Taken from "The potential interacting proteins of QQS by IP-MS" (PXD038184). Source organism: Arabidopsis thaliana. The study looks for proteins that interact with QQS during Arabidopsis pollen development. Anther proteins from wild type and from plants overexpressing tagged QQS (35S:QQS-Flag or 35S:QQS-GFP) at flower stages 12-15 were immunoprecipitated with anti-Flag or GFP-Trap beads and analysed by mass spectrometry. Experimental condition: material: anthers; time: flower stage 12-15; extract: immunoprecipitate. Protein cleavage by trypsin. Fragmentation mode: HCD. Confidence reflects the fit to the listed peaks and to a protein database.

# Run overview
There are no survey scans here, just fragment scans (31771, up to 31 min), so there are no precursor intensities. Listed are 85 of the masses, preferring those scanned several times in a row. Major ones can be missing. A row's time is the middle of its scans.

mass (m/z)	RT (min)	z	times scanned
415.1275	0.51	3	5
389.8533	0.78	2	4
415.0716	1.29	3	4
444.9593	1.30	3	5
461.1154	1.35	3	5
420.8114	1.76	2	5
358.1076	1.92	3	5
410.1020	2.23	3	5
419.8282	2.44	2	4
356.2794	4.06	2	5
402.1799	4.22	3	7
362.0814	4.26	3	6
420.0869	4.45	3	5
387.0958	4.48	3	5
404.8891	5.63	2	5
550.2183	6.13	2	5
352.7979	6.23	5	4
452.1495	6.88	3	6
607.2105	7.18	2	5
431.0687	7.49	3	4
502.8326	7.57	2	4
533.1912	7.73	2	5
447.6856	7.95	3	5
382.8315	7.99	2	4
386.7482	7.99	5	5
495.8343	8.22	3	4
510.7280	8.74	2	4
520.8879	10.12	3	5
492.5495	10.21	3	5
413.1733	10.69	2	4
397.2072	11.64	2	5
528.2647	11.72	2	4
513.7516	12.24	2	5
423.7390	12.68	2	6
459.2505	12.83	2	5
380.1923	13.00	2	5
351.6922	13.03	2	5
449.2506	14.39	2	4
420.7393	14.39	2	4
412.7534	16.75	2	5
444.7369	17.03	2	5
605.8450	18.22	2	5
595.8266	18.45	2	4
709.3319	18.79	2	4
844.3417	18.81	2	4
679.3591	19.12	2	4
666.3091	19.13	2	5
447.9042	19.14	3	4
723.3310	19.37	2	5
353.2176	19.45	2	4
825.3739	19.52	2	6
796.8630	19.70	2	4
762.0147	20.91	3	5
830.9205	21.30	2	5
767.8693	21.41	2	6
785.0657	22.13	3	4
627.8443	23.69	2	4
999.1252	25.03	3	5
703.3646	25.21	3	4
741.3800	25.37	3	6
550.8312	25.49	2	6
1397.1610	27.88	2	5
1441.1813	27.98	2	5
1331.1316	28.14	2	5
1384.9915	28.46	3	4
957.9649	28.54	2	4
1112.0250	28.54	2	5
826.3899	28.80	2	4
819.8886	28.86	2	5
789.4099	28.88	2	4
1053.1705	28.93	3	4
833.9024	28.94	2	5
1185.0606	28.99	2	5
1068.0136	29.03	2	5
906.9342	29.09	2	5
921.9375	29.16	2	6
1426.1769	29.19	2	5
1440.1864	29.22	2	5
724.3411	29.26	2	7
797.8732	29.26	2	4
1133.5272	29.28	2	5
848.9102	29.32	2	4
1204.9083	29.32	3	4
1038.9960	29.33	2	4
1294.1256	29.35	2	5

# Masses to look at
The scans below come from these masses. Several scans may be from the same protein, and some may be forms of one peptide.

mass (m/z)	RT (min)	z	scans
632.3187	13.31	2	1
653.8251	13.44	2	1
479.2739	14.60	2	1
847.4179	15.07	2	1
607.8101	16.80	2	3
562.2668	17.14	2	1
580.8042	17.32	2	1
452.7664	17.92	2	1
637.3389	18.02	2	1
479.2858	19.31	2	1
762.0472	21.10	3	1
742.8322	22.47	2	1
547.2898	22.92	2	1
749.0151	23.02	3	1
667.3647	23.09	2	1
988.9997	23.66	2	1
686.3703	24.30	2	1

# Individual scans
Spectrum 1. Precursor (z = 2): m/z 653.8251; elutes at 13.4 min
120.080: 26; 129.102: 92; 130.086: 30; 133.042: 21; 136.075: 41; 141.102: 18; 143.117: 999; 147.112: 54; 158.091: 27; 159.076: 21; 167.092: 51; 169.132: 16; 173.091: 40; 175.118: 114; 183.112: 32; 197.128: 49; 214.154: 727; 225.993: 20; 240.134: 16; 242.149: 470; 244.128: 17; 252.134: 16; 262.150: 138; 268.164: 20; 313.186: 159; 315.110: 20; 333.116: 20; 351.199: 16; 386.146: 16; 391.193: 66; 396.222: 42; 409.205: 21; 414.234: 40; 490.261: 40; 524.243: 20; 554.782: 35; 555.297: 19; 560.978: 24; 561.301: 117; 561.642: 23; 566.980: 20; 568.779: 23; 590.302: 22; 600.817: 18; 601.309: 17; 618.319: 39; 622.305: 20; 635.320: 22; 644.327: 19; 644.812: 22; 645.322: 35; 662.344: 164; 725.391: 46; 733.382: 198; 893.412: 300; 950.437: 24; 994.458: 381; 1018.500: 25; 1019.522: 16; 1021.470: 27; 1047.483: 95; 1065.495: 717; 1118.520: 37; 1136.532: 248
Assignment: (+57.02)-LAATC(+57.02)ATAVESR [likely]
Fragment assignments:
120.080: 26 [none]; 129.102: 92 [none]; 130.086: 30 [none]; 133.042: 21 [imm C(cam)]; 136.075: 41 [none]; 141.102: 18 [none]; 143.117: 999 [a(1)]; 147.112: 54 [none]; 158.091: 27 [y(1)-NH3]; 159.076: 21 [none]; 167.092: 51 [none]; 169.132: 16 [none]; 173.091: 40 [int(AT)]; 175.118: 114 [y(1)]; 183.112: 32 [none]; 197.128: 49 [none]; 214.154: 727 [a(2)]; 225.993: 20 [none]; 240.134: 16 [none]; 242.149: 470 [b(2)]; 244.128: 17 [int(AAT)]; 252.134: 16 [none]; 262.150: 138 [y(2)]; 268.164: 20 [none]; 313.186: 159 [b(3)]; 315.110: 20 [none]; 333.116: 20 [none]; 351.199: 16 [none]; 386.146: 16 [none]; 391.193: 66 [y(3)]; 396.222: 42 [b(4)-H2O]; 409.205: 21 [none]; 414.234: 40 [b(4)]; 490.261: 40 [y(4)]; 524.243: 20 [y(10)-H2O^2+]; 554.782: 35 [none]; 555.297: 19 [none]; 560.978: 24 [none]; 561.301: 117 [y(5)]; 561.642: 23 [none]; 566.980: 20 [none]; 568.779: 23 [none]; 590.302: 22 [none]; 600.817: 18 [none]; 601.309: 17 [none]; 618.319: 39 [none]; 622.305: 20 [none]; 635.320: 22 [none]; 644.327: 19 [y(6)-H2O]; 644.812: 22 [prec-H2O^2+]; 645.322: 35 [none]; 662.344: 164 [y(6)]; 725.391: 46 [none]; 733.382: 198 [y(7)]; 893.412: 300 [y(8)]; 950.437: 24 [none]; 994.458: 381 [y(9)]; 1018.500: 25 [none]; 1019.522: 16 [none]; 1021.470: 27 [none]; 1047.483: 95 [y(10)-H2O]; 1065.495: 717 [y(10)]; 1118.520: 37 [y(11)-H2O]; 1136.532: 248 [y(11)]

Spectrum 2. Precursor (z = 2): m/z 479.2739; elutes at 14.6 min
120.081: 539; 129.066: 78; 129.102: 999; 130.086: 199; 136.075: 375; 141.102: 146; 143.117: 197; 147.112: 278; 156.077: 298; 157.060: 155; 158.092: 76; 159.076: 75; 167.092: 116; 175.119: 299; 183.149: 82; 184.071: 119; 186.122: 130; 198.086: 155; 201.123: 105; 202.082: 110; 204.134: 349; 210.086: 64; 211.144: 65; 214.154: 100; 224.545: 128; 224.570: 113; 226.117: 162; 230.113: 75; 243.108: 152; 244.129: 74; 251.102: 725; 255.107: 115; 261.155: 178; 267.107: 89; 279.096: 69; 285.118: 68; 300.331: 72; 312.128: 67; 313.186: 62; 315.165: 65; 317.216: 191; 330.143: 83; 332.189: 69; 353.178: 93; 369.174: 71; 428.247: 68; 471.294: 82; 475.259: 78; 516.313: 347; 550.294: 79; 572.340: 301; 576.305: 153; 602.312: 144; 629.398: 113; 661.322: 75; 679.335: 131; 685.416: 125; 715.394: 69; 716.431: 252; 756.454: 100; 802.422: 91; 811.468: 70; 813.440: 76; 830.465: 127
Assignment: (+57.02)-GSAITGPIGK [likely]
Fragment assignments:
120.081: 539 [none]; 129.066: 78 [none]; 129.102: 999 [y(1)-H2O]; 130.086: 199 [y(1)-NH3]; 136.075: 375 [none]; 141.102: 146 [none]; 143.117: 197 [none]; 147.112: 278 [y(1)]; 156.077: 298 [none]; 157.060: 155 [none]; 158.092: 76 [none]; 159.076: 75 [none]; 167.092: 116 [none]; 175.119: 299 [none]; 183.149: 82 [none]; 184.071: 119 [b(2)-H2O]; 186.122: 130 [y(2)-H2O]; 198.086: 155 [none]; 201.123: 105 [none]; 202.082: 110 [b(2)]; 204.134: 349 [y(2)]; 210.086: 64 [none]; 211.144: 65 [none]; 214.154: 100 [none]; 224.545: 128 [none]; 224.570: 113 [none]; 226.117: 162 [none]; 230.113: 75 [none]; 243.108: 152 [none]; 244.129: 74 [none]; 251.102: 725 [none]; 255.107: 115 [b(3)-H2O]; 261.155: 178 [none]; 267.107: 89 [none]; 279.096: 69 [none]; 285.118: 68 [none]; 300.331: 72 [none]; 312.128: 67 [none]; 313.186: 62 [none]; 315.165: 65 [none]; 317.216: 191 [y(3)]; 330.143: 83 [none]; 332.189: 69 [none]; 353.178: 93 [none]; 369.174: 71 [none]; 428.247: 68 [none]; 471.294: 82 [y(5)]; 475.259: 78 [none]; 516.313: 347 [none]; 550.294: 79 [none]; 572.340: 301 [y(6)]; 576.305: 153 [none]; 602.312: 144 [none]; 629.398: 113 [none]; 661.322: 75 [none]; 679.335: 131 [none]; 685.416: 125 [y(7)]; 715.394: 69 [none]; 716.431: 252 [none]; 756.454: 100 [y(8)]; 802.422: 91 [none]; 811.468: 70 [none]; 813.440: 76 [none]; 830.465: 127 [none]

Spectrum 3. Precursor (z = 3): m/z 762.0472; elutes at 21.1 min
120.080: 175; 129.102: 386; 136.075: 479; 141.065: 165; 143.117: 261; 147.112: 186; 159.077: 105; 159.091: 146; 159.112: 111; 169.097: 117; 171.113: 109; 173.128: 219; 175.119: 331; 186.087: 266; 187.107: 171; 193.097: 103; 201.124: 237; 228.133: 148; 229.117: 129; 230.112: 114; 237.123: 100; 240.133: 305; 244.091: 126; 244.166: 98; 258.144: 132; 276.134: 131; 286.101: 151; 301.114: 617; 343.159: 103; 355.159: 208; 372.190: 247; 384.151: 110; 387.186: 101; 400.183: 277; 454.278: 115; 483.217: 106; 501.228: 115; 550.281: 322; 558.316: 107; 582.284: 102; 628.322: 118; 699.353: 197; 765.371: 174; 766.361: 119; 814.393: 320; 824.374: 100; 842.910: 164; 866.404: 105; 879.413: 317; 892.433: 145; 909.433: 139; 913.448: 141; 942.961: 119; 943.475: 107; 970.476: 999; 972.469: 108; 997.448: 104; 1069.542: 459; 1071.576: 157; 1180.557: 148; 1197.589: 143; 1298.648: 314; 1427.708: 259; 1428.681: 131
Assignment: GGADVTVASVETQVGVDAC(+71.04)HGIK [very likely]
Fragment assignments:
120.080: 175 [none]; 129.102: 386 [y(1)-H2O]; 136.075: 479 [none]; 141.065: 165 [int(AS-H2O)]; 143.117: 261 [int(VA-CO)]; 147.112: 186 [y(1)]; 159.077: 105 [int(AS)]; 159.091: 146 [none]; 159.112: 111 [y(3)^2+]; 169.097: 117 [int(SV-H2O)]; 171.113: 109 [int(VA)]; 173.128: 219 [int(VT-CO)]; 175.119: 331 [none]; 186.087: 266 [b(3)]; 187.107: 171 [int(SV)]; 193.097: 103 [none]; 201.124: 237 [int(VT)]; 228.133: 148 [int(QV)]; 229.117: 129 [int(VE)]; 230.112: 114 [int(TQ)]; 237.123: 100 [none]; 240.133: 305 [int(VAS-H2O)]; 244.091: 126 [int(GAD)]; 244.166: 98 [none]; 258.144: 132 [int(VAS)]; 276.134: 131 [none]; 286.101: 151 [none]; 301.114: 617 [b(4)]; 343.159: 103 [int(GADV)]; 355.159: 208 [none]; 372.190: 247 [a(5)]; 384.151: 110 [none]; 387.186: 101 [int(ADVT)]; 400.183: 277 [b(5)]; 454.278: 115 [y(4)]; 483.217: 106 [b(6)-H2O]; 501.228: 115 [b(6)]; 550.281: 322 [none]; 558.316: 107 [none]; 582.284: 102 [b(7)-H2O]; 628.322: 118 [y(5)]; 699.353: 197 [y(6)]; 765.371: 174 [none]; 766.361: 119 [none]; 814.393: 320 [y(7)]; 824.374: 100 [none]; 842.910: 164 [y(16)^2+]; 866.404: 105 [none]; 879.413: 317 [none]; 892.433: 145 [none]; 909.433: 139 [none]; 913.448: 141 [y(8)]; 942.961: 119 [y(18)^2+]; 943.475: 107 [none]; 970.476: 999 [y(9)]; 972.469: 108 [none]; 997.448: 104 [none]; 1069.542: 459 [y(10)]; 1071.576: 157 [none]; 1180.557: 148 [y(11)-NH3]; 1197.589: 143 [y(11)]; 1298.648: 314 [y(12)]; 1427.708: 259 [y(13)]; 1428.681: 131 [none]

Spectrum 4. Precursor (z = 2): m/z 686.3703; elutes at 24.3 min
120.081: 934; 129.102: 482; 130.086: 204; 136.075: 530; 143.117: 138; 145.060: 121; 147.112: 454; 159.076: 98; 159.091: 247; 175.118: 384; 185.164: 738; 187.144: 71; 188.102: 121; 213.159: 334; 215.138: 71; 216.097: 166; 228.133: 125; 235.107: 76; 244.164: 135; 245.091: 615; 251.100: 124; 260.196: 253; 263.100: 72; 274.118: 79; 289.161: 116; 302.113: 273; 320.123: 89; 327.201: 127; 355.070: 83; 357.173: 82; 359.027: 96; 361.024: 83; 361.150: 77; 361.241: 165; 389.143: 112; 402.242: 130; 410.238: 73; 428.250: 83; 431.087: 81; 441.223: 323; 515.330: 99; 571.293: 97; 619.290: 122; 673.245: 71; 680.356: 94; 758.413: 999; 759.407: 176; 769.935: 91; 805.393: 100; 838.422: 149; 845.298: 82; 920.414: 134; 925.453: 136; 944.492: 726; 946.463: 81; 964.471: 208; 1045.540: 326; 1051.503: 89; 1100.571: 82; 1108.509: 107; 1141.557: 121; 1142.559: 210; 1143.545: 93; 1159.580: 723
Assignment: VINTWAD(+57.02)IINR [likely]
Fragment assignments:
120.081: 934 [none]; 129.102: 482 [none]; 130.086: 204 [none]; 136.075: 530 [none]; 143.117: 138 [none]; 145.060: 121 [none]; 147.112: 454 [none]; 159.076: 98 [none]; 159.091: 247 [imm W]; 175.118: 384 [y(1)]; 185.164: 738 [a(2)]; 187.144: 71 [none]; 188.102: 121 [int(NT-CO)]; 213.159: 334 [b(2)]; 215.138: 71 [none]; 216.097: 166 [int(NT)]; 228.133: 125 [int(IN)]; 235.107: 76 [none]; 244.164: 135 [none]; 245.091: 615 [none]; 251.100: 124 [none]; 260.196: 253 [none]; 263.100: 72 [none]; 274.118: 79 [none]; 289.161: 116 [y(2)]; 302.113: 273 [none]; 320.123: 89 [none]; 327.201: 127 [b(3)]; 355.070: 83 [none]; 357.173: 82 [int(AD(+57.02)I)]; 359.027: 96 [none]; 361.024: 83 [none]; 361.150: 77 [none]; 361.241: 165 [none]; 389.143: 112 [none]; 402.242: 130 [y(3)]; 410.238: 73 [b(4)-H2O]; 428.250: 83 [b(4)]; 431.087: 81 [none]; 441.223: 323 [none]; 515.330: 99 [y(4)]; 571.293: 97 [y(9)-H2O^2+]; 619.290: 122 [none]; 673.245: 71 [none]; 680.356: 94 [none]; 758.413: 999 [y(6)]; 759.407: 176 [none]; 769.935: 91 [none]; 805.393: 100 [none]; 838.422: 149 [none]; 845.298: 82 [none]; 920.414: 134 [none]; 925.453: 136 [none]; 944.492: 726 [y(7)]; 946.463: 81 [none]; 964.471: 208 [none]; 1045.540: 326 [y(8)]; 1051.503: 89 [none]; 1100.571: 82 [none]; 1108.509: 107 [none]; 1141.557: 121 [none]; 1142.559: 210 [y(9)-NH3]; 1143.545: 93 [none]; 1159.580: 723 [y(9)]

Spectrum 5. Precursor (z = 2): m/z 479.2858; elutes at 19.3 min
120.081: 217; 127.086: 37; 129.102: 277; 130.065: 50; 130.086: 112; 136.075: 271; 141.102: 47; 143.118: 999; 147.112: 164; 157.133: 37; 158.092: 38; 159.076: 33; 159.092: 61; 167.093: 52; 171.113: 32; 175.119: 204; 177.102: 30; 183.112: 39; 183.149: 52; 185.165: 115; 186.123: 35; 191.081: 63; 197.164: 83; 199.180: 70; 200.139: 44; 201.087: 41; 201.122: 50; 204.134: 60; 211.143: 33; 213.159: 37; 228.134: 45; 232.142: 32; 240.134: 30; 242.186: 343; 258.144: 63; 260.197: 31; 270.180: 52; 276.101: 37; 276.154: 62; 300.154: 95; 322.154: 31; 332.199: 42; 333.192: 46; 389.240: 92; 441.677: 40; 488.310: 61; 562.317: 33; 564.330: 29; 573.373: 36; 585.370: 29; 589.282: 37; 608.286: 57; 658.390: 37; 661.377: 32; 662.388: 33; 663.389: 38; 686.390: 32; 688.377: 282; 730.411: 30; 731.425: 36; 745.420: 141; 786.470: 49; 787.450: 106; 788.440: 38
Assignment: (+57.02)-LVAEVLEK [very likely]
Fragment assignments:
120.081: 217 [none]; 127.086: 37 [none]; 129.102: 277 [y(1)-H2O]; 130.065: 50 [none]; 130.086: 112 [y(1)-NH3]; 136.075: 271 [none]; 141.102: 47 [none]; 143.118: 999 [a(1)]; 147.112: 164 [y(1)]; 157.133: 37 [none]; 158.092: 38 [none]; 159.076: 33 [none]; 159.092: 61 [none]; 167.093: 52 [none]; 171.113: 32 [b(1)]; 175.119: 204 [none]; 177.102: 30 [none]; 183.112: 39 [none]; 183.149: 52 [none]; 185.165: 115 [int(VL-CO)]; 186.123: 35 [none]; 191.081: 63 [none]; 197.164: 83 [none]; 199.180: 70 [none]; 200.139: 44 [none]; 201.087: 41 [int(AE)]; 201.122: 50 [none]; 204.134: 60 [none]; 211.143: 33 [none]; 213.159: 37 [int(VL)]; 228.134: 45 [none]; 232.142: 32 [none]; 240.134: 30 [none]; 242.186: 343 [a(2)]; 258.144: 63 [y(2)-H2O]; 260.197: 31 [none]; 270.180: 52 [b(2)]; 276.101: 37 [none]; 276.154: 62 [y(2)]; 300.154: 95 [int(VAE)]; 322.154: 31 [none]; 332.199: 42 [none]; 333.192: 46 [none]; 389.240: 92 [y(3)]; 441.677: 40 [none]; 488.310: 61 [y(4)]; 562.317: 33 [none]; 564.330: 29 [none]; 573.373: 36 [none]; 585.370: 29 [none]; 589.282: 37 [none]; 608.286: 57 [none]; 658.390: 37 [none]; 661.377: 32 [none]; 662.388: 33 [none]; 663.389: 38 [none]; 686.390: 32 [none]; 688.377: 282 [y(6)]; 730.411: 30 [none]; 731.425: 36 [none]; 745.420: 141 [none]; 786.470: 49 [none]; 787.450: 106 [y(7)]; 788.440: 38 [none]

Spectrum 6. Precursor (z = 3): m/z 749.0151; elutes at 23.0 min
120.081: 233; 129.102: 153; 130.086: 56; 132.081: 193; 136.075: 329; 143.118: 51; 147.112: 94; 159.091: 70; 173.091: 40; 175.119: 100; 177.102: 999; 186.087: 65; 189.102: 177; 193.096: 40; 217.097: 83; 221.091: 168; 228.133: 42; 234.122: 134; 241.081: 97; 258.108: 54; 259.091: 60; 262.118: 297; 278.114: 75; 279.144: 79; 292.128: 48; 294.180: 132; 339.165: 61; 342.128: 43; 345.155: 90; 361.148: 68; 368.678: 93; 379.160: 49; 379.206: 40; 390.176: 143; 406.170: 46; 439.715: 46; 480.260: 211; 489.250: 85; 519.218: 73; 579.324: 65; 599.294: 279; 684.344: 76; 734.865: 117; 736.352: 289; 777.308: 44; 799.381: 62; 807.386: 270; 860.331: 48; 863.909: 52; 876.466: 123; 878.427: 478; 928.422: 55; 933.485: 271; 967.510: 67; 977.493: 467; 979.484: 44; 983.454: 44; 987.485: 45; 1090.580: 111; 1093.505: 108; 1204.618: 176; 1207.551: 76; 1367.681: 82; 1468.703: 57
Assignment: (+57.02)-FGQEEETYNIVAAHGYFGR [likely]
Fragment assignments:
120.081: 233 [imm F]; 129.102: 153 [none]; 130.086: 56 [none]; 132.081: 193 [none]; 136.075: 329 [imm Y]; 143.118: 51 [none]; 147.112: 94 [none]; 159.091: 70 [none]; 173.091: 40 [none]; 175.119: 100 [y(1)]; 177.102: 999 [a(1)]; 186.087: 65 [int(GQ)]; 189.102: 177 [none]; 193.096: 40 [int(GY-CO)]; 217.097: 83 [none]; 221.091: 168 [int(GY)]; 228.133: 42 [int(NI)]; 234.122: 134 [a(2)]; 241.081: 97 [int(EE-H2O)]; 258.108: 54 [int(QE)]; 259.091: 60 [int(EE)]; 262.118: 297 [b(2)]; 278.114: 75 [int(YN)]; 279.144: 79 [none]; 292.128: 48 [none]; 294.180: 132 [none]; 339.165: 61 [none]; 342.128: 43 [none]; 345.155: 90 [none]; 361.148: 68 [int(TYN-H2O)]; 368.678: 93 [y(6)^2+]; 379.160: 49 [int(TYN)]; 379.206: 40 [y(3)]; 390.176: 143 [b(3)]; 406.170: 46 [none]; 439.715: 46 [y(8)^2+]; 480.260: 211 [none]; 489.250: 85 [y(9)^2+]; 519.218: 73 [b(4)]; 579.324: 65 [none]; 599.294: 279 [y(5)]; 684.344: 76 [y(12)^2+]; 734.865: 117 [y(13)^2+]; 736.352: 289 [y(6)]; 777.308: 44 [b(6)]; 799.381: 62 [y(14)^2+]; 807.386: 270 [y(7)]; 860.331: 48 [b(7)-H2O]; 863.909: 52 [y(15)^2+]; 876.466: 123 [none]; 878.427: 478 [y(8)]; 928.422: 55 [y(16)^2+]; 933.485: 271 [none]; 967.510: 67 [none]; 977.493: 467 [y(9)]; 979.484: 44 [none]; 983.454: 44 [y(17)-H2O^2+]; 987.485: 45 [none]; 1090.580: 111 [y(10)]; 1093.505: 108 [none]; 1204.618: 176 [y(11)]; 1207.551: 76 [none]; 1367.681: 82 [y(12)]; 1468.703: 57 [none]

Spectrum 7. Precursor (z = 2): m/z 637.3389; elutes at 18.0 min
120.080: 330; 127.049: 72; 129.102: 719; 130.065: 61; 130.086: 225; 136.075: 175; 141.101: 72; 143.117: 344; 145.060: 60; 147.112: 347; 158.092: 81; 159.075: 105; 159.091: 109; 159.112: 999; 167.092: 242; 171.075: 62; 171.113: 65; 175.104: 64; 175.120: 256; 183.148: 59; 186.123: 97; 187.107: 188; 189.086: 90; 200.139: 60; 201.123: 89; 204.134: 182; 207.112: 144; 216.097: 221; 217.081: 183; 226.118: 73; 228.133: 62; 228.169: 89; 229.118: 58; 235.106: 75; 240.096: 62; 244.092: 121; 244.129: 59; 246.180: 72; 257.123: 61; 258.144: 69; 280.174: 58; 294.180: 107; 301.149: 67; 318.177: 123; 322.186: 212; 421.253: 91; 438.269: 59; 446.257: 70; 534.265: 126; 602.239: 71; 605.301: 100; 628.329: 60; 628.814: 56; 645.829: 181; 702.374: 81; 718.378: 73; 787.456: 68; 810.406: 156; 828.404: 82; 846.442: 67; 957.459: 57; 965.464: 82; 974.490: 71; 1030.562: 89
Assignment: D(+57.02)ADKDIIEAVK [toss-up] or (+57.02)-DADKDIIEAVK [long shot]
Fragment assignments, taking the likeliest candidate:
120.080: 330 [none]; 127.049: 72 [none]; 129.102: 719 [y(1)-H2O]; 130.065: 61 [none]; 130.086: 225 [y(1)-NH3]; 136.075: 175 [none]; 141.101: 72 [none]; 143.117: 344 [none]; 145.060: 60 [a(1)]; 147.112: 347 [y(1)]; 158.092: 81 [none]; 159.075: 105 [none]; 159.091: 109 [none]; 159.112: 999 [none]; 167.092: 242 [none]; 171.075: 62 [none]; 171.113: 65 [none]; 175.104: 64 [none]; 175.120: 256 [none]; 183.148: 59 [none]; 186.123: 97 [none]; 187.107: 188 [none]; 189.086: 90 [none]; 200.139: 60 [none]; 201.123: 89 [none]; 204.134: 182 [none]; 207.112: 144 [none]; 216.097: 221 [a(2)]; 217.081: 183 [none]; 226.118: 73 [none]; 228.133: 62 [none]; 228.169: 89 [y(2)-H2O]; 229.118: 58 [none]; 235.106: 75 [none]; 240.096: 62 [none]; 244.092: 121 [b(2)]; 244.129: 59 [none]; 246.180: 72 [y(2)]; 257.123: 61 [none]; 258.144: 69 [none]; 280.174: 58 [y(5)^2+]; 294.180: 107 [none]; 301.149: 67 [none]; 318.177: 123 [none]; 322.186: 212 [none]; 421.253: 91 [none]; 438.269: 59 [none]; 446.257: 70 [y(4)]; 534.265: 126 [none]; 602.239: 71 [b(5)]; 605.301: 100 [none]; 628.329: 60 [prec-H2O^2+]; 628.814: 56 [prec-NH3^2+]; 645.829: 181 [none]; 702.374: 81 [none]; 718.378: 73 [none]; 787.456: 68 [y(7)]; 810.406: 156 [none]; 828.404: 82 [b(7)]; 846.442: 67 [none]; 957.459: 57 [b(8)]; 965.464: 82 [none]; 974.490: 71 [none]; 1030.562: 89 [y(9)]

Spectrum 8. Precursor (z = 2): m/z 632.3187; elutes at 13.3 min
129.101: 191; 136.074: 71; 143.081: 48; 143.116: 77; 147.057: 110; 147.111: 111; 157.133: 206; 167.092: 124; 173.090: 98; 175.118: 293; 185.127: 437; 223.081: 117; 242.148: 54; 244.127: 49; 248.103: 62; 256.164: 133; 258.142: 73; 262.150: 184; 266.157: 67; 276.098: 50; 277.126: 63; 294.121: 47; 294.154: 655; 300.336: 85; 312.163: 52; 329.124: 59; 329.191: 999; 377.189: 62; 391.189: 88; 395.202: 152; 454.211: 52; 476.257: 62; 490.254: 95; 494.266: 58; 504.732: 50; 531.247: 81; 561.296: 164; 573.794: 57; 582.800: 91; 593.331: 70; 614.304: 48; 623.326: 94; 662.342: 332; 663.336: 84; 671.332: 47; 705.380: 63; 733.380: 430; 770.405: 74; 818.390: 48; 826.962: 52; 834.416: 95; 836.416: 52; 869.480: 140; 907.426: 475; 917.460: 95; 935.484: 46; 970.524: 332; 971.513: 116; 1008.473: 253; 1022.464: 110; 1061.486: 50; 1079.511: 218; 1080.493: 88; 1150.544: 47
Assignment: LAATC(+71.04)ATAVESR [very likely]
Fragment assignments:
129.101: 191 [none]; 136.074: 71 [none]; 143.081: 48 [int(AA)]; 143.116: 77 [none]; 147.057: 110 [none]; 147.111: 111 [none]; 157.133: 206 [a(2)]; 167.092: 124 [none]; 173.090: 98 [int(AT)]; 175.118: 293 [y(1)]; 185.127: 437 [b(2)]; 223.081: 117 [none]; 242.148: 54 [none]; 244.127: 49 [int(AAT)]; 248.103: 62 [int(TC(+71.04)-CO)]; 256.164: 133 [b(3)]; 258.142: 73 [none]; 262.150: 184 [y(2)]; 266.157: 67 [none]; 276.098: 50 [int(TC(+71.04))]; 277.126: 63 [none]; 294.121: 47 [none]; 294.154: 655 [none]; 300.336: 85 [none]; 312.163: 52 [none]; 329.124: 59 [none]; 329.191: 999 [none]; 377.189: 62 [none]; 391.189: 88 [y(3)]; 395.202: 152 [none]; 454.211: 52 [y(8)^2+]; 476.257: 62 [none]; 490.254: 95 [none]; 494.266: 58 [none]; 504.732: 50 [none]; 531.247: 81 [y(10)-H2O^2+]; 561.296: 164 [y(5)]; 573.794: 57 [none]; 582.800: 91 [none]; 593.331: 70 [none]; 614.304: 48 [none]; 623.326: 94 [none]; 662.342: 332 [y(6)]; 663.336: 84 [none]; 671.332: 47 [none]; 705.380: 63 [none]; 733.380: 430 [y(7)]; 770.405: 74 [none]; 818.390: 48 [none]; 826.962: 52 [none]; 834.416: 95 [none]; 836.416: 52 [none]; 869.480: 140 [none]; 907.426: 475 [y(8)]; 917.460: 95 [none]; 935.484: 46 [none]; 970.524: 332 [none]; 971.513: 116 [none]; 1008.473: 253 [y(9)]; 1022.464: 110 [none]; 1061.486: 50 [none]; 1079.511: 218 [y(10)]; 1080.493: 88 [none]; 1150.544: 47 [y(11)]

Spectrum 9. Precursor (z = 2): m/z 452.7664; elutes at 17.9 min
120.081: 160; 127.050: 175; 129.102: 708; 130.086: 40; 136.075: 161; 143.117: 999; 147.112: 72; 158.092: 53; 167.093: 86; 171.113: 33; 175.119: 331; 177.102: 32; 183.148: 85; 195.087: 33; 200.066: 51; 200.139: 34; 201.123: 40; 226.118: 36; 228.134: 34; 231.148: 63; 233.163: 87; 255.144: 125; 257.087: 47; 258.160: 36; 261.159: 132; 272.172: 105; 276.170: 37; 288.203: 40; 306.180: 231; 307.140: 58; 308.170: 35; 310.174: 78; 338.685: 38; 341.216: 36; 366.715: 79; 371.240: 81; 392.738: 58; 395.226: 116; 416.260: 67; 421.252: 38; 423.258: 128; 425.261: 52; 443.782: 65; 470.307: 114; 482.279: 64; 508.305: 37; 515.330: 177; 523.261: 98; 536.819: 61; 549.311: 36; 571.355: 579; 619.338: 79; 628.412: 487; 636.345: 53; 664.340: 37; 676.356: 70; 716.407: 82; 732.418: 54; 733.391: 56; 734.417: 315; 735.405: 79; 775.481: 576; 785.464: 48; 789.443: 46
Assignment: (+57.02)-LYTVVPR [very likely]
Fragment assignments:
120.081: 160 [none]; 127.050: 175 [none]; 129.102: 708 [none]; 130.086: 40 [none]; 136.075: 161 [imm Y]; 143.117: 999 [a(1)]; 147.112: 72 [none]; 158.092: 53 [y(1)-NH3]; 167.093: 86 [none]; 171.113: 33 [b(1)]; 175.119: 331 [y(1)]; 177.102: 32 [none]; 183.148: 85 [none]; 195.087: 33 [none]; 200.066: 51 [none]; 200.139: 34 [none]; 201.123: 40 [none]; 226.118: 36 [none]; 228.134: 34 [none]; 231.148: 63 [none]; 233.163: 87 [none]; 255.144: 125 [y(2)-NH3]; 257.087: 47 [none]; 258.160: 36 [none]; 261.159: 132 [none]; 272.172: 105 [y(2)]; 276.170: 37 [none]; 288.203: 40 [none]; 306.180: 231 [a(2)]; 307.140: 58 [none]; 308.170: 35 [none]; 310.174: 78 [none]; 338.685: 38 [none]; 341.216: 36 [none]; 366.715: 79 [none]; 371.240: 81 [y(3)]; 392.738: 58 [none]; 395.226: 116 [none]; 416.260: 67 [none]; 421.252: 38 [none]; 423.258: 128 [none]; 425.261: 52 [none]; 443.782: 65 [none]; 470.307: 114 [y(4)]; 482.279: 64 [none]; 508.305: 37 [none]; 515.330: 177 [none]; 523.261: 98 [none]; 536.819: 61 [none]; 549.311: 36 [none]; 571.355: 579 [y(5)]; 619.338: 79 [none]; 628.412: 487 [none]; 636.345: 53 [none]; 664.340: 37 [none]; 676.356: 70 [none]; 716.407: 82 [y(6)-H2O]; 732.418: 54 [none]; 733.391: 56 [none]; 734.417: 315 [y(6)]; 735.405: 79 [none]; 775.481: 576 [none]; 785.464: 48 [none]; 789.443: 46 [none]

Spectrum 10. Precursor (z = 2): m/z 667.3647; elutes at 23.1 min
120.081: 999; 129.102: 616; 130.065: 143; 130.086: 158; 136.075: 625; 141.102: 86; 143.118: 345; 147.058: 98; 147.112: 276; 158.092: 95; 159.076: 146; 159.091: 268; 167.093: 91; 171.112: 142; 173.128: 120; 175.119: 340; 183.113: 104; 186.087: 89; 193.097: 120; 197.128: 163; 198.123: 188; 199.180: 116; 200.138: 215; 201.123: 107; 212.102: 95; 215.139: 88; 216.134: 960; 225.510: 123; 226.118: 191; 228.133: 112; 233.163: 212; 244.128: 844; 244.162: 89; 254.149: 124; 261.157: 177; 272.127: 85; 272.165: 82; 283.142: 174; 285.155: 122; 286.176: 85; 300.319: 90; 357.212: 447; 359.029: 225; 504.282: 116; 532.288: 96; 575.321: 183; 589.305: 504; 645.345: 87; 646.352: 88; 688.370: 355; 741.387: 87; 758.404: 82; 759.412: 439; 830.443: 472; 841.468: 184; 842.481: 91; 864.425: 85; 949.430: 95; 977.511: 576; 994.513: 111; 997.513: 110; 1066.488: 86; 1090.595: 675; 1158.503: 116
Assignment: (+57.02)-SVLFAAVGTAGQR [likely]
Fragment assignments:
120.081: 999 [imm F]; 129.102: 616 [none]; 130.065: 143 [none]; 130.086: 158 [none]; 136.075: 625 [none]; 141.102: 86 [none]; 143.118: 345 [int(AV-CO)]; 147.058: 98 [none]; 147.112: 276 [none]; 158.092: 95 [y(1)-NH3]; 159.076: 146 [int(GT)]; 159.091: 268 [none]; 167.093: 91 [none]; 171.112: 142 [int(AV)]; 173.128: 120 [none]; 175.119: 340 [y(1)]; 183.113: 104 [none]; 186.087: 89 [int(GQ)]; 193.097: 120 [none]; 197.128: 163 [none]; 198.123: 188 [none]; 199.180: 116 [none]; 200.138: 215 [none]; 201.123: 107 [none]; 212.102: 95 [none]; 215.139: 88 [none]; 216.134: 960 [a(2)]; 225.510: 123 [none]; 226.118: 191 [b(2)-H2O]; 228.133: 112 [int(AVG)]; 233.163: 212 [int(LF-CO)]; 244.128: 844 [b(2)]; 244.162: 89 [none]; 254.149: 124 [none]; 261.157: 177 [int(LF)]; 272.127: 85 [none]; 272.165: 82 [none]; 283.142: 174 [none]; 285.155: 122 [none]; 286.176: 85 [none]; 300.319: 90 [none]; 357.212: 447 [b(3)]; 359.029: 225 [none]; 504.282: 116 [b(4)]; 532.288: 96 [y(5)]; 575.321: 183 [b(5)]; 589.305: 504 [y(6)]; 645.345: 87 [none]; 646.352: 88 [b(6)]; 688.370: 355 [y(7)]; 741.387: 87 [y(8)-H2O]; 758.404: 82 [none]; 759.412: 439 [y(8)]; 830.443: 472 [y(9)]; 841.468: 184 [none]; 842.481: 91 [none]; 864.425: 85 [none]; 949.430: 95 [none]; 977.511: 576 [y(10)]; 994.513: 111 [none]; 997.513: 110 [none]; 1066.488: 86 [none]; 1090.595: 675 [y(11)]; 1158.503: 116 [none]

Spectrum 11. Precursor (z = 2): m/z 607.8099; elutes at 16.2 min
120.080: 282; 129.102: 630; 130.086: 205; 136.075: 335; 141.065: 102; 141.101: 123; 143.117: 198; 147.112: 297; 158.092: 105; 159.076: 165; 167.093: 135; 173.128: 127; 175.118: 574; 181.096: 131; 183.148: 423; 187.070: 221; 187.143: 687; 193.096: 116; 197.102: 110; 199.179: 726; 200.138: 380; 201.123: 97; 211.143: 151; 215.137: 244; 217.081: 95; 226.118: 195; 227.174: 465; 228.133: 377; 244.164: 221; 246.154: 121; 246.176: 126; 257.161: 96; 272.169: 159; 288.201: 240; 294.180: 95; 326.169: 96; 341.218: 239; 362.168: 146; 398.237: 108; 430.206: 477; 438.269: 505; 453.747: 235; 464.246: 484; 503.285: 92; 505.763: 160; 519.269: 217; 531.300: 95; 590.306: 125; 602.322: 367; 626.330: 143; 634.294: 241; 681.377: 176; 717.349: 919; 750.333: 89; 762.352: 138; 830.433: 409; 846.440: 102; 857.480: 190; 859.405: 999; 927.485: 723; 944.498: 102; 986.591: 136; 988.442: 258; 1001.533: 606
Assignment: LLEPQDC(+71.04)VAR [likely]
Fragment assignments:
120.080: 282 [none]; 129.102: 630 [none]; 130.086: 205 [none]; 136.075: 335 [none]; 141.065: 102 [none]; 141.101: 123 [none]; 143.117: 198 [none]; 147.112: 297 [none]; 158.092: 105 [y(1)-NH3]; 159.076: 165 [none]; 167.093: 135 [none]; 173.128: 127 [none]; 175.118: 574 [y(1)]; 181.096: 131 [none]; 183.148: 423 [none]; 187.070: 221 [none]; 187.143: 687 [none]; 193.096: 116 [none]; 197.102: 110 [none]; 199.179: 726 [a(2)]; 200.138: 380 [none]; 201.123: 97 [none]; 211.143: 151 [none]; 215.137: 244 [none]; 217.081: 95 [none]; 226.118: 195 [none]; 227.174: 465 [b(2)]; 228.133: 377 [none]; 244.164: 221 [none]; 246.154: 121 [y(2)]; 246.176: 126 [none]; 257.161: 96 [none]; 272.169: 159 [none]; 288.201: 240 [none]; 294.180: 95 [none]; 326.169: 96 [none]; 341.218: 239 [none]; 362.168: 146 [none]; 398.237: 108 [none]; 430.206: 477 [y(7)^2+]; 438.269: 505 [none]; 453.747: 235 [none]; 464.246: 484 [none]; 503.285: 92 [none]; 505.763: 160 [none]; 519.269: 217 [y(4)]; 531.300: 95 [none]; 590.306: 125 [none]; 602.322: 367 [none]; 626.330: 143 [none]; 634.294: 241 [y(5)]; 681.377: 176 [none]; 717.349: 919 [none]; 750.333: 89 [none]; 762.352: 138 [y(6)]; 830.433: 409 [none]; 846.440: 102 [none]; 857.480: 190 [none]; 859.405: 999 [y(7)]; 927.485: 723 [none]; 944.498: 102 [none]; 986.591: 136 [none]; 988.442: 258 [y(8)]; 1001.533: 606 [none]

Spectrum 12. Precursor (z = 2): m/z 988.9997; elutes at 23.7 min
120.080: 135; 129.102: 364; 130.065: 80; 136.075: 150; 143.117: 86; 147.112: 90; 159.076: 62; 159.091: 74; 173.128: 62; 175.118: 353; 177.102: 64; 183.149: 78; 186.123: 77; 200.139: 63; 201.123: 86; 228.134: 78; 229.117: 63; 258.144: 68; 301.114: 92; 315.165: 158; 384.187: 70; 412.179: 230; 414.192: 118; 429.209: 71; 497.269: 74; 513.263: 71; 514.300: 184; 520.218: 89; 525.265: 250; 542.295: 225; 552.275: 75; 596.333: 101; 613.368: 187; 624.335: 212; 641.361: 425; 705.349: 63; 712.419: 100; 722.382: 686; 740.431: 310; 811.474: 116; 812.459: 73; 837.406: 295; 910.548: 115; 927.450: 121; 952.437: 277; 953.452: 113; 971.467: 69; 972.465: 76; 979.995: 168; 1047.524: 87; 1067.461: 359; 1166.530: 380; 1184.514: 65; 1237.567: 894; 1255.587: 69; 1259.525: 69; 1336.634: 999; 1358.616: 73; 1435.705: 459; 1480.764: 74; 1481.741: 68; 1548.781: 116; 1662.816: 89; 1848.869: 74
Assignment: KGENLVVAVDDDGLFTER [near certain]
Fragment assignments:
120.080: 135 [imm F]; 129.102: 364 [none]; 130.065: 80 [none]; 136.075: 150 [none]; 143.117: 86 [none]; 147.112: 90 [none]; 159.076: 62 [none]; 159.091: 74 [none]; 173.128: 62 [none]; 175.118: 353 [y(1)]; 177.102: 64 [none]; 183.149: 78 [none]; 186.123: 77 [b(2)]; 200.139: 63 [int(NL-CO)]; 201.123: 86 [none]; 228.134: 78 [int(NL)]; 229.117: 63 [none]; 258.144: 68 [none]; 301.114: 92 [int(GEN)]; 315.165: 158 [b(3)]; 384.187: 70 [none]; 412.179: 230 [b(4)-NH3]; 414.192: 118 [none]; 429.209: 71 [b(4)]; 497.269: 74 [none]; 513.263: 71 [none]; 514.300: 184 [a(5)]; 520.218: 89 [none]; 525.265: 250 [b(5)-NH3]; 542.295: 225 [b(5)]; 552.275: 75 [y(4)]; 596.333: 101 [none]; 613.368: 187 [a(6)]; 624.335: 212 [b(6)-NH3]; 641.361: 425 [b(6)]; 705.349: 63 [y(6)-NH3]; 712.419: 100 [none]; 722.382: 686 [y(6)]; 740.431: 310 [b(7)]; 811.474: 116 [b(8)]; 812.459: 73 [none]; 837.406: 295 [y(7)]; 910.548: 115 [none]; 927.450: 121 [none]; 952.437: 277 [y(8)]; 953.452: 113 [none]; 971.467: 69 [none]; 972.465: 76 [none]; 979.995: 168 [prec-H2O^2+]; 1047.524: 87 [none]; 1067.461: 359 [y(9)]; 1166.530: 380 [y(10)]; 1184.514: 65 [none]; 1237.567: 894 [y(11)]; 1255.587: 69 [none]; 1259.525: 69 [none]; 1336.634: 999 [y(12)]; 1358.616: 73 [none]; 1435.705: 459 [y(13)]; 1480.764: 74 [none]; 1481.741: 68 [none]; 1548.781: 116 [y(14)]; 1662.816: 89 [y(15)]; 1848.869: 74 [y(17)]

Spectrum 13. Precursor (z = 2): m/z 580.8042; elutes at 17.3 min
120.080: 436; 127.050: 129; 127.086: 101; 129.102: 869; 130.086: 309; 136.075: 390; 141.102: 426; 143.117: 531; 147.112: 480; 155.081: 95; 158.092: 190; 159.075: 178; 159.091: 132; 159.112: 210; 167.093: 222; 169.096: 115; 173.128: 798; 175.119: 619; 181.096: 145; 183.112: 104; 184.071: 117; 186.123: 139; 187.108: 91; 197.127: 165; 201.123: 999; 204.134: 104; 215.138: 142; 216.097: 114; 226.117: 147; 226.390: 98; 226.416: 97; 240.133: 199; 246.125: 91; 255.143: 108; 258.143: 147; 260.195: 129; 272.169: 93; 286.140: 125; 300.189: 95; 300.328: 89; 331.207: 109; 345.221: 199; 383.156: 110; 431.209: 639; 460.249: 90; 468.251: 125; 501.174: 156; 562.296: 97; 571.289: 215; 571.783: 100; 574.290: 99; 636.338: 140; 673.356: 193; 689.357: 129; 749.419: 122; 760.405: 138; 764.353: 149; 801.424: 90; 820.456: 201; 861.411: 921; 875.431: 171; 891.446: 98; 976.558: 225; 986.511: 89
Assignment: SLVPC(+71.04)NDTLK [very likely]
Fragment assignments:
120.080: 436 [none]; 127.050: 129 [none]; 127.086: 101 [none]; 129.102: 869 [y(1)-H2O]; 130.086: 309 [y(1)-NH3]; 136.075: 390 [none]; 141.102: 426 [none]; 143.117: 531 [none]; 147.112: 480 [y(1)]; 155.081: 95 [none]; 158.092: 190 [none]; 159.075: 178 [none]; 159.091: 132 [none]; 159.112: 210 [none]; 167.093: 222 [none]; 169.096: 115 [none]; 173.128: 798 [a(2)]; 175.119: 619 [none]; 181.096: 145 [none]; 183.112: 104 [b(2)-H2O]; 184.071: 117 [none]; 186.123: 139 [none]; 187.108: 91 [none]; 197.127: 165 [none]; 201.123: 999 [b(2)]; 204.134: 104 [none]; 215.138: 142 [none]; 216.097: 114 [none]; 226.117: 147 [none]; 226.390: 98 [none]; 226.416: 97 [none]; 240.133: 199 [none]; 246.125: 91 [none]; 255.143: 108 [none]; 258.143: 147 [none]; 260.195: 129 [y(2)]; 272.169: 93 [none]; 286.140: 125 [none]; 300.189: 95 [b(3)]; 300.328: 89 [none]; 331.207: 109 [none]; 345.221: 199 [none]; 383.156: 110 [none]; 431.209: 639 [y(7)^2+]; 460.249: 90 [none]; 468.251: 125 [none]; 501.174: 156 [int(PC(+71.04)ND)]; 562.296: 97 [none]; 571.289: 215 [b(5)]; 571.783: 100 [none]; 574.290: 99 [none]; 636.338: 140 [none]; 673.356: 193 [none]; 689.357: 129 [none]; 749.419: 122 [none]; 760.405: 138 [none]; 764.353: 149 [y(6)]; 801.424: 90 [none]; 820.456: 201 [none]; 861.411: 921 [y(7)]; 875.431: 171 [none]; 891.446: 98 [none]; 976.558: 225 [none]; 986.511: 89 [none]

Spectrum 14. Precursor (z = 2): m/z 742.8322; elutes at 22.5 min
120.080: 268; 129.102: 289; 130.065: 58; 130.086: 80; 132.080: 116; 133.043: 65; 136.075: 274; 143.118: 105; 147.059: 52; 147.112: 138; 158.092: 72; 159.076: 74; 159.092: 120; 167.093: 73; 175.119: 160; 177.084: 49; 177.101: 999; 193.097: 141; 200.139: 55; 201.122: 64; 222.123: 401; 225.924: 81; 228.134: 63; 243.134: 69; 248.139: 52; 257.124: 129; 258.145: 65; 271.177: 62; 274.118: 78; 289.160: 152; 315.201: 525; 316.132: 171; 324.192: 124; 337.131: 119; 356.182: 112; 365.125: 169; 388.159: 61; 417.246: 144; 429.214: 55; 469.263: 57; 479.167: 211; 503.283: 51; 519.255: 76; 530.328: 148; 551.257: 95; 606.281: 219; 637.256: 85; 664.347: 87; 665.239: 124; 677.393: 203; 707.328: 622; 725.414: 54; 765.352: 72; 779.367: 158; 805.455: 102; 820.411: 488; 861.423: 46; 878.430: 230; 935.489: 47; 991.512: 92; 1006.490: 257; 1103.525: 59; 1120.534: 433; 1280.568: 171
Assignment: (+57.02)-FC(+57.02)NWITSTENR [very likely]
Fragment assignments:
120.080: 268 [imm F]; 129.102: 289 [none]; 130.065: 58 [none]; 130.086: 80 [none]; 132.080: 116 [none]; 133.043: 65 [imm C(cam)]; 136.075: 274 [none]; 143.118: 105 [none]; 147.059: 52 [none]; 147.112: 138 [none]; 158.092: 72 [y(1)-NH3]; 159.076: 74 [none]; 159.092: 120 [imm W]; 167.093: 73 [none]; 175.119: 160 [y(1)]; 177.084: 49 [none]; 177.101: 999 [a(1)]; 193.097: 141 [none]; 200.139: 55 [none]; 201.122: 64 [none]; 222.123: 401 [none]; 225.924: 81 [none]; 228.134: 63 [none]; 243.134: 69 [none]; 248.139: 52 [none]; 257.124: 129 [none]; 258.145: 65 [none]; 271.177: 62 [none]; 274.118: 78 [none]; 289.160: 152 [y(2)]; 315.201: 525 [none]; 316.132: 171 [none]; 324.192: 124 [none]; 337.131: 119 [a(2)]; 356.182: 112 [none]; 365.125: 169 [b(2)]; 388.159: 61 [none]; 417.246: 144 [none]; 429.214: 55 [none]; 469.263: 57 [none]; 479.167: 211 [b(3)]; 503.283: 51 [none]; 519.255: 76 [y(4)]; 530.328: 148 [none]; 551.257: 95 [none]; 606.281: 219 [y(5)]; 637.256: 85 [a(4)]; 664.347: 87 [none]; 665.239: 124 [b(4)]; 677.393: 203 [none]; 707.328: 622 [y(6)]; 725.414: 54 [none]; 765.352: 72 [none]; 779.367: 158 [none]; 805.455: 102 [none]; 820.411: 488 [y(7)]; 861.423: 46 [none]; 878.430: 230 [none]; 935.489: 47 [none]; 991.512: 92 [none]; 1006.490: 257 [y(8)]; 1103.525: 59 [none]; 1120.534: 433 [y(9)]; 1280.568: 171 [y(10)]

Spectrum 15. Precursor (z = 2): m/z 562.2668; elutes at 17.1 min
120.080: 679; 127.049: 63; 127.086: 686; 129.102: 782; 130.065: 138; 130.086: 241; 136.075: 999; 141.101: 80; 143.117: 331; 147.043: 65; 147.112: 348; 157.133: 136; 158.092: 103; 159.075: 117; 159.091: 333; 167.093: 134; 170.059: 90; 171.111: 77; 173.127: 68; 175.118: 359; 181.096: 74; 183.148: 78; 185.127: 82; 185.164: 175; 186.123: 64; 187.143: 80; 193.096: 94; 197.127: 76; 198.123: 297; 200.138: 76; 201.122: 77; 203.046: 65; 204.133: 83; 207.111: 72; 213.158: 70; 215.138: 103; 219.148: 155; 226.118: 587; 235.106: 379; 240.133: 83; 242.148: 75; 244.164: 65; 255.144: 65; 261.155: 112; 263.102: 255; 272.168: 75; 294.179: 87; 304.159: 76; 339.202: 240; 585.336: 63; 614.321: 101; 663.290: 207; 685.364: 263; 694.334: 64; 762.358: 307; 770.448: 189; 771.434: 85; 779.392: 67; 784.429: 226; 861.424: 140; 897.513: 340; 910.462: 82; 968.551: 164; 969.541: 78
Assignment: DFVVTEEER [very likely]
Fragment assignments:
120.080: 679 [imm F]; 127.049: 63 [none]; 127.086: 686 [none]; 129.102: 782 [none]; 130.065: 138 [none]; 130.086: 241 [none]; 136.075: 999 [none]; 141.101: 80 [none]; 143.117: 331 [none]; 147.043: 65 [none]; 147.112: 348 [none]; 157.133: 136 [none]; 158.092: 103 [y(1)-NH3]; 159.075: 117 [none]; 159.091: 333 [none]; 167.093: 134 [none]; 170.059: 90 [none]; 171.111: 77 [none]; 173.127: 68 [none]; 175.118: 359 [y(1)]; 181.096: 74 [none]; 183.148: 78 [none]; 185.127: 82 [none]; 185.164: 175 [none]; 186.123: 64 [none]; 187.143: 80 [none]; 193.096: 94 [none]; 197.127: 76 [none]; 198.123: 297 [none]; 200.138: 76 [none]; 201.122: 77 [none]; 203.046: 65 [none]; 204.133: 83 [none]; 207.111: 72 [none]; 213.158: 70 [none]; 215.138: 103 [none]; 219.148: 155 [none]; 226.118: 587 [none]; 235.106: 379 [a(2)]; 240.133: 83 [none]; 242.148: 75 [none]; 244.164: 65 [none]; 255.144: 65 [none]; 261.155: 112 [none]; 263.102: 255 [b(2)]; 272.168: 75 [none]; 294.179: 87 [none]; 304.159: 76 [y(2)]; 339.202: 240 [none]; 585.336: 63 [none]; 614.321: 101 [none]; 663.290: 207 [y(5)]; 685.364: 263 [none]; 694.334: 64 [none]; 762.358: 307 [y(6)]; 770.448: 189 [none]; 771.434: 85 [none]; 779.392: 67 [none]; 784.429: 226 [none]; 861.424: 140 [y(7)]; 897.513: 340 [none]; 910.462: 82 [none]; 968.551: 164 [none]; 969.541: 78 [none]

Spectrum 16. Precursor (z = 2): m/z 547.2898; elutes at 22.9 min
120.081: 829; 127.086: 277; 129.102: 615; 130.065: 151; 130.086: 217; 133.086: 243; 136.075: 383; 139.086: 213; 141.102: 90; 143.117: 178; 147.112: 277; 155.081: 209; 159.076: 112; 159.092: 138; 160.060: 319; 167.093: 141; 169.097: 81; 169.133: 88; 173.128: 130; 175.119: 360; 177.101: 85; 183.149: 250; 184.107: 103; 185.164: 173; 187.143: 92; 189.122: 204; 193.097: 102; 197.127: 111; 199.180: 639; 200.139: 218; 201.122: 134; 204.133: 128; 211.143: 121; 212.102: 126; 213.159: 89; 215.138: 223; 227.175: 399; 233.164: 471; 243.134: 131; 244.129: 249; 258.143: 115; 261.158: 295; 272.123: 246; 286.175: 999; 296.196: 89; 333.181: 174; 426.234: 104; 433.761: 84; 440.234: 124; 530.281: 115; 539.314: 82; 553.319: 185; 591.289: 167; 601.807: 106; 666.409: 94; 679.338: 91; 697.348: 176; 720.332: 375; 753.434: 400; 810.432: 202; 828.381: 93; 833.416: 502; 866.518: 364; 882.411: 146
Assignment: LFIEEIC(+71.04)R [likely]
Fragment assignments:
120.081: 829 [imm F]; 127.086: 277 [none]; 129.102: 615 [none]; 130.065: 151 [none]; 130.086: 217 [none]; 133.086: 243 [none]; 136.075: 383 [none]; 139.086: 213 [none]; 141.102: 90 [none]; 143.117: 178 [none]; 147.112: 277 [none]; 155.081: 209 [none]; 159.076: 112 [none]; 159.092: 138 [none]; 160.060: 319 [none]; 167.093: 141 [none]; 169.097: 81 [none]; 169.133: 88 [none]; 173.128: 130 [none]; 175.119: 360 [y(1)]; 177.101: 85 [none]; 183.149: 250 [none]; 184.107: 103 [none]; 185.164: 173 [none]; 187.143: 92 [none]; 189.122: 204 [none]; 193.097: 102 [none]; 197.127: 111 [none]; 199.180: 639 [none]; 200.139: 218 [none]; 201.122: 134 [none]; 204.133: 128 [none]; 211.143: 121 [none]; 212.102: 126 [none]; 213.159: 89 [none]; 215.138: 223 [none]; 227.175: 399 [none]; 233.164: 471 [a(2)]; 243.134: 131 [none]; 244.129: 249 [none]; 258.143: 115 [none]; 261.158: 295 [b(2)]; 272.123: 246 [none]; 286.175: 999 [none]; 296.196: 89 [none]; 333.181: 174 [none]; 426.234: 104 [none]; 433.761: 84 [none]; 440.234: 124 [none]; 530.281: 115 [none]; 539.314: 82 [none]; 553.319: 185 [none]; 591.289: 167 [y(4)]; 601.807: 106 [none]; 666.409: 94 [none]; 679.338: 91 [none]; 697.348: 176 [none]; 720.332: 375 [y(5)]; 753.434: 400 [none]; 810.432: 202 [none]; 828.381: 93 [none]; 833.416: 502 [y(6)]; 866.518: 364 [none]; 882.411: 146 [none]

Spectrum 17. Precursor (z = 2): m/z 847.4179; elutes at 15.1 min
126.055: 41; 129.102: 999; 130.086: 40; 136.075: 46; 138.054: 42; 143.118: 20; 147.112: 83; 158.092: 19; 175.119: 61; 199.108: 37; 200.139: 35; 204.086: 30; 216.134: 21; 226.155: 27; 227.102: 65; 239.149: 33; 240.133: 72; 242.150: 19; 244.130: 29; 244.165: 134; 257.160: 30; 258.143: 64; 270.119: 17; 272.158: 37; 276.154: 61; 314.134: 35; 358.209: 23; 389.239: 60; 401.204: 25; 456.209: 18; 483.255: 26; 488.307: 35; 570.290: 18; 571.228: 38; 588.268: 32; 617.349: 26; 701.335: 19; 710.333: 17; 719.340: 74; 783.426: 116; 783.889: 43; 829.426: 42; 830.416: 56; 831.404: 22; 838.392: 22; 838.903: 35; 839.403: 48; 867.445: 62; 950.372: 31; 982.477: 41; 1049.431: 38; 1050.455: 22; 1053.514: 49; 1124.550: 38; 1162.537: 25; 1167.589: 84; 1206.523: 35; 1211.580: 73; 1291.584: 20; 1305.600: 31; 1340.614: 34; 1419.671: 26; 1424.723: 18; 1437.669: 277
Assignment: GAKPESAADSYEVLEK [near certain]
Fragment assignments:
126.055: 41 [none]; 129.102: 999 [y(1)-H2O]; 130.086: 40 [y(1)-NH3]; 136.075: 46 [imm Y]; 138.054: 42 [none]; 143.118: 20 [none]; 147.112: 83 [y(1)]; 158.092: 19 [none]; 175.119: 61 [none]; 199.108: 37 [none]; 200.139: 35 [none]; 204.086: 30 [none]; 216.134: 21 [none]; 226.155: 27 [none]; 227.102: 65 [none]; 239.149: 33 [b(3)-H2O]; 240.133: 72 [b(3)-NH3]; 242.150: 19 [none]; 244.130: 29 [none]; 244.165: 134 [none]; 257.160: 30 [b(3)]; 258.143: 64 [y(2)-H2O]; 270.119: 17 [none]; 272.158: 37 [none]; 276.154: 61 [y(2)]; 314.134: 35 [int(PES)]; 358.209: 23 [none]; 389.239: 60 [y(3)]; 401.204: 25 [none]; 456.209: 18 [int(PESAA)]; 483.255: 26 [b(5)]; 488.307: 35 [y(4)]; 570.290: 18 [b(6)]; 571.228: 38 [none]; 588.268: 32 [none]; 617.349: 26 [y(5)]; 701.335: 19 [b(14)-NH3^2+]; 710.333: 17 [y(13)-H2O^2+]; 719.340: 74 [y(13)^2+]; 783.426: 116 [none]; 783.889: 43 [none]; 829.426: 42 [none]; 830.416: 56 [none]; 831.404: 22 [none]; 838.392: 22 [none]; 838.903: 35 [prec-NH3^2+]; 839.403: 48 [prec-NH3^2+ isotope]; 867.445: 62 [y(7)]; 950.372: 31 [none]; 982.477: 41 [y(8)]; 1049.431: 38 [none]; 1050.455: 22 [none]; 1053.514: 49 [y(9)]; 1124.550: 38 [y(10)]; 1162.537: 25 [none]; 1167.589: 84 [none]; 1206.523: 35 [b(12)]; 1211.580: 73 [y(11)]; 1291.584: 20 [none]; 1305.600: 31 [b(13)]; 1340.614: 34 [y(12)]; 1419.671: 26 [y(13)-H2O]; 1424.723: 18 [none]; 1437.669: 277 [y(13)]

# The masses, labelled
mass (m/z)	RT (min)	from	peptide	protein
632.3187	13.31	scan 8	LAATC(+71.04)ATAVESR	DJ1A
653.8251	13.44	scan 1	(+57.02)-LAATC(+57.02)ATAVESR (uncertain)	DJ1A, if the peptide is right
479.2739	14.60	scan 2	(+57.02)-GSAITGPIGK (uncertain)	RPL23A, if the peptide is right
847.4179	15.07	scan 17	GAKPESAADSYEVLEK	At4g10320
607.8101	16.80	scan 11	LLEPQDC(+71.04)VAR (uncertain)	PP2AA1, if the peptide is right
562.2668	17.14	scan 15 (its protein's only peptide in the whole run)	DFVVTEEER	ECAP (rests on one peptide)
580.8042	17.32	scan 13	SLVPC(+71.04)NDTLK	At4g10320
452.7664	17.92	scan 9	(+57.02)-LYTVVPR	At4g10320
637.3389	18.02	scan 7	D(+57.02)ADKDIIEAVK (uncertain)	At4g10320, if the peptide is right
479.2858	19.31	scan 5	(+57.02)-LVAEVLEK	ALDH7B4
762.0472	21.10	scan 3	GGADVTVASVETQVGVDAC(+71.04)HGIK	DJ1A
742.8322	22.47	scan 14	(+57.02)-FC(+57.02)NWITSTENR	psbA
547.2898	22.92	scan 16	LFIEEIC(+71.04)R (uncertain)	UGE2 (or a close relative), if the peptide is right
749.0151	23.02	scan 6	(+57.02)-FGQEEETYNIVAAHGYFGR (uncertain)	psbA, if the peptide is right
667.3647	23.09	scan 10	(+57.02)-SVLFAAVGTAGQR (uncertain)	ALDH7B4, if the peptide is right
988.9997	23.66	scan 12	KGENLVVAVDDDGLFTER	At4g10320
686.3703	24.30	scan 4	VINTWAD(+57.02)IINR (uncertain)	psbA, if the peptide is right

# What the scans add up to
- Scans 3 and 8: 2 peptides of Protein DJ-1 homolog A (DJ1A, Q9FPF0). These scans cover residues 31-53 and 135-146 of its 392 residues. Scan 1 may belong here too.
- Scans 9, 12, 13 and 17: 4 peptides of Isoleucine--tRNA ligase, cytoplasmic (At4g10320, F4JLM5). These scans cover residues 294-309, 374-391, 748-754 and 904-913 of its 1190 residues. Scan 7 may belong here too.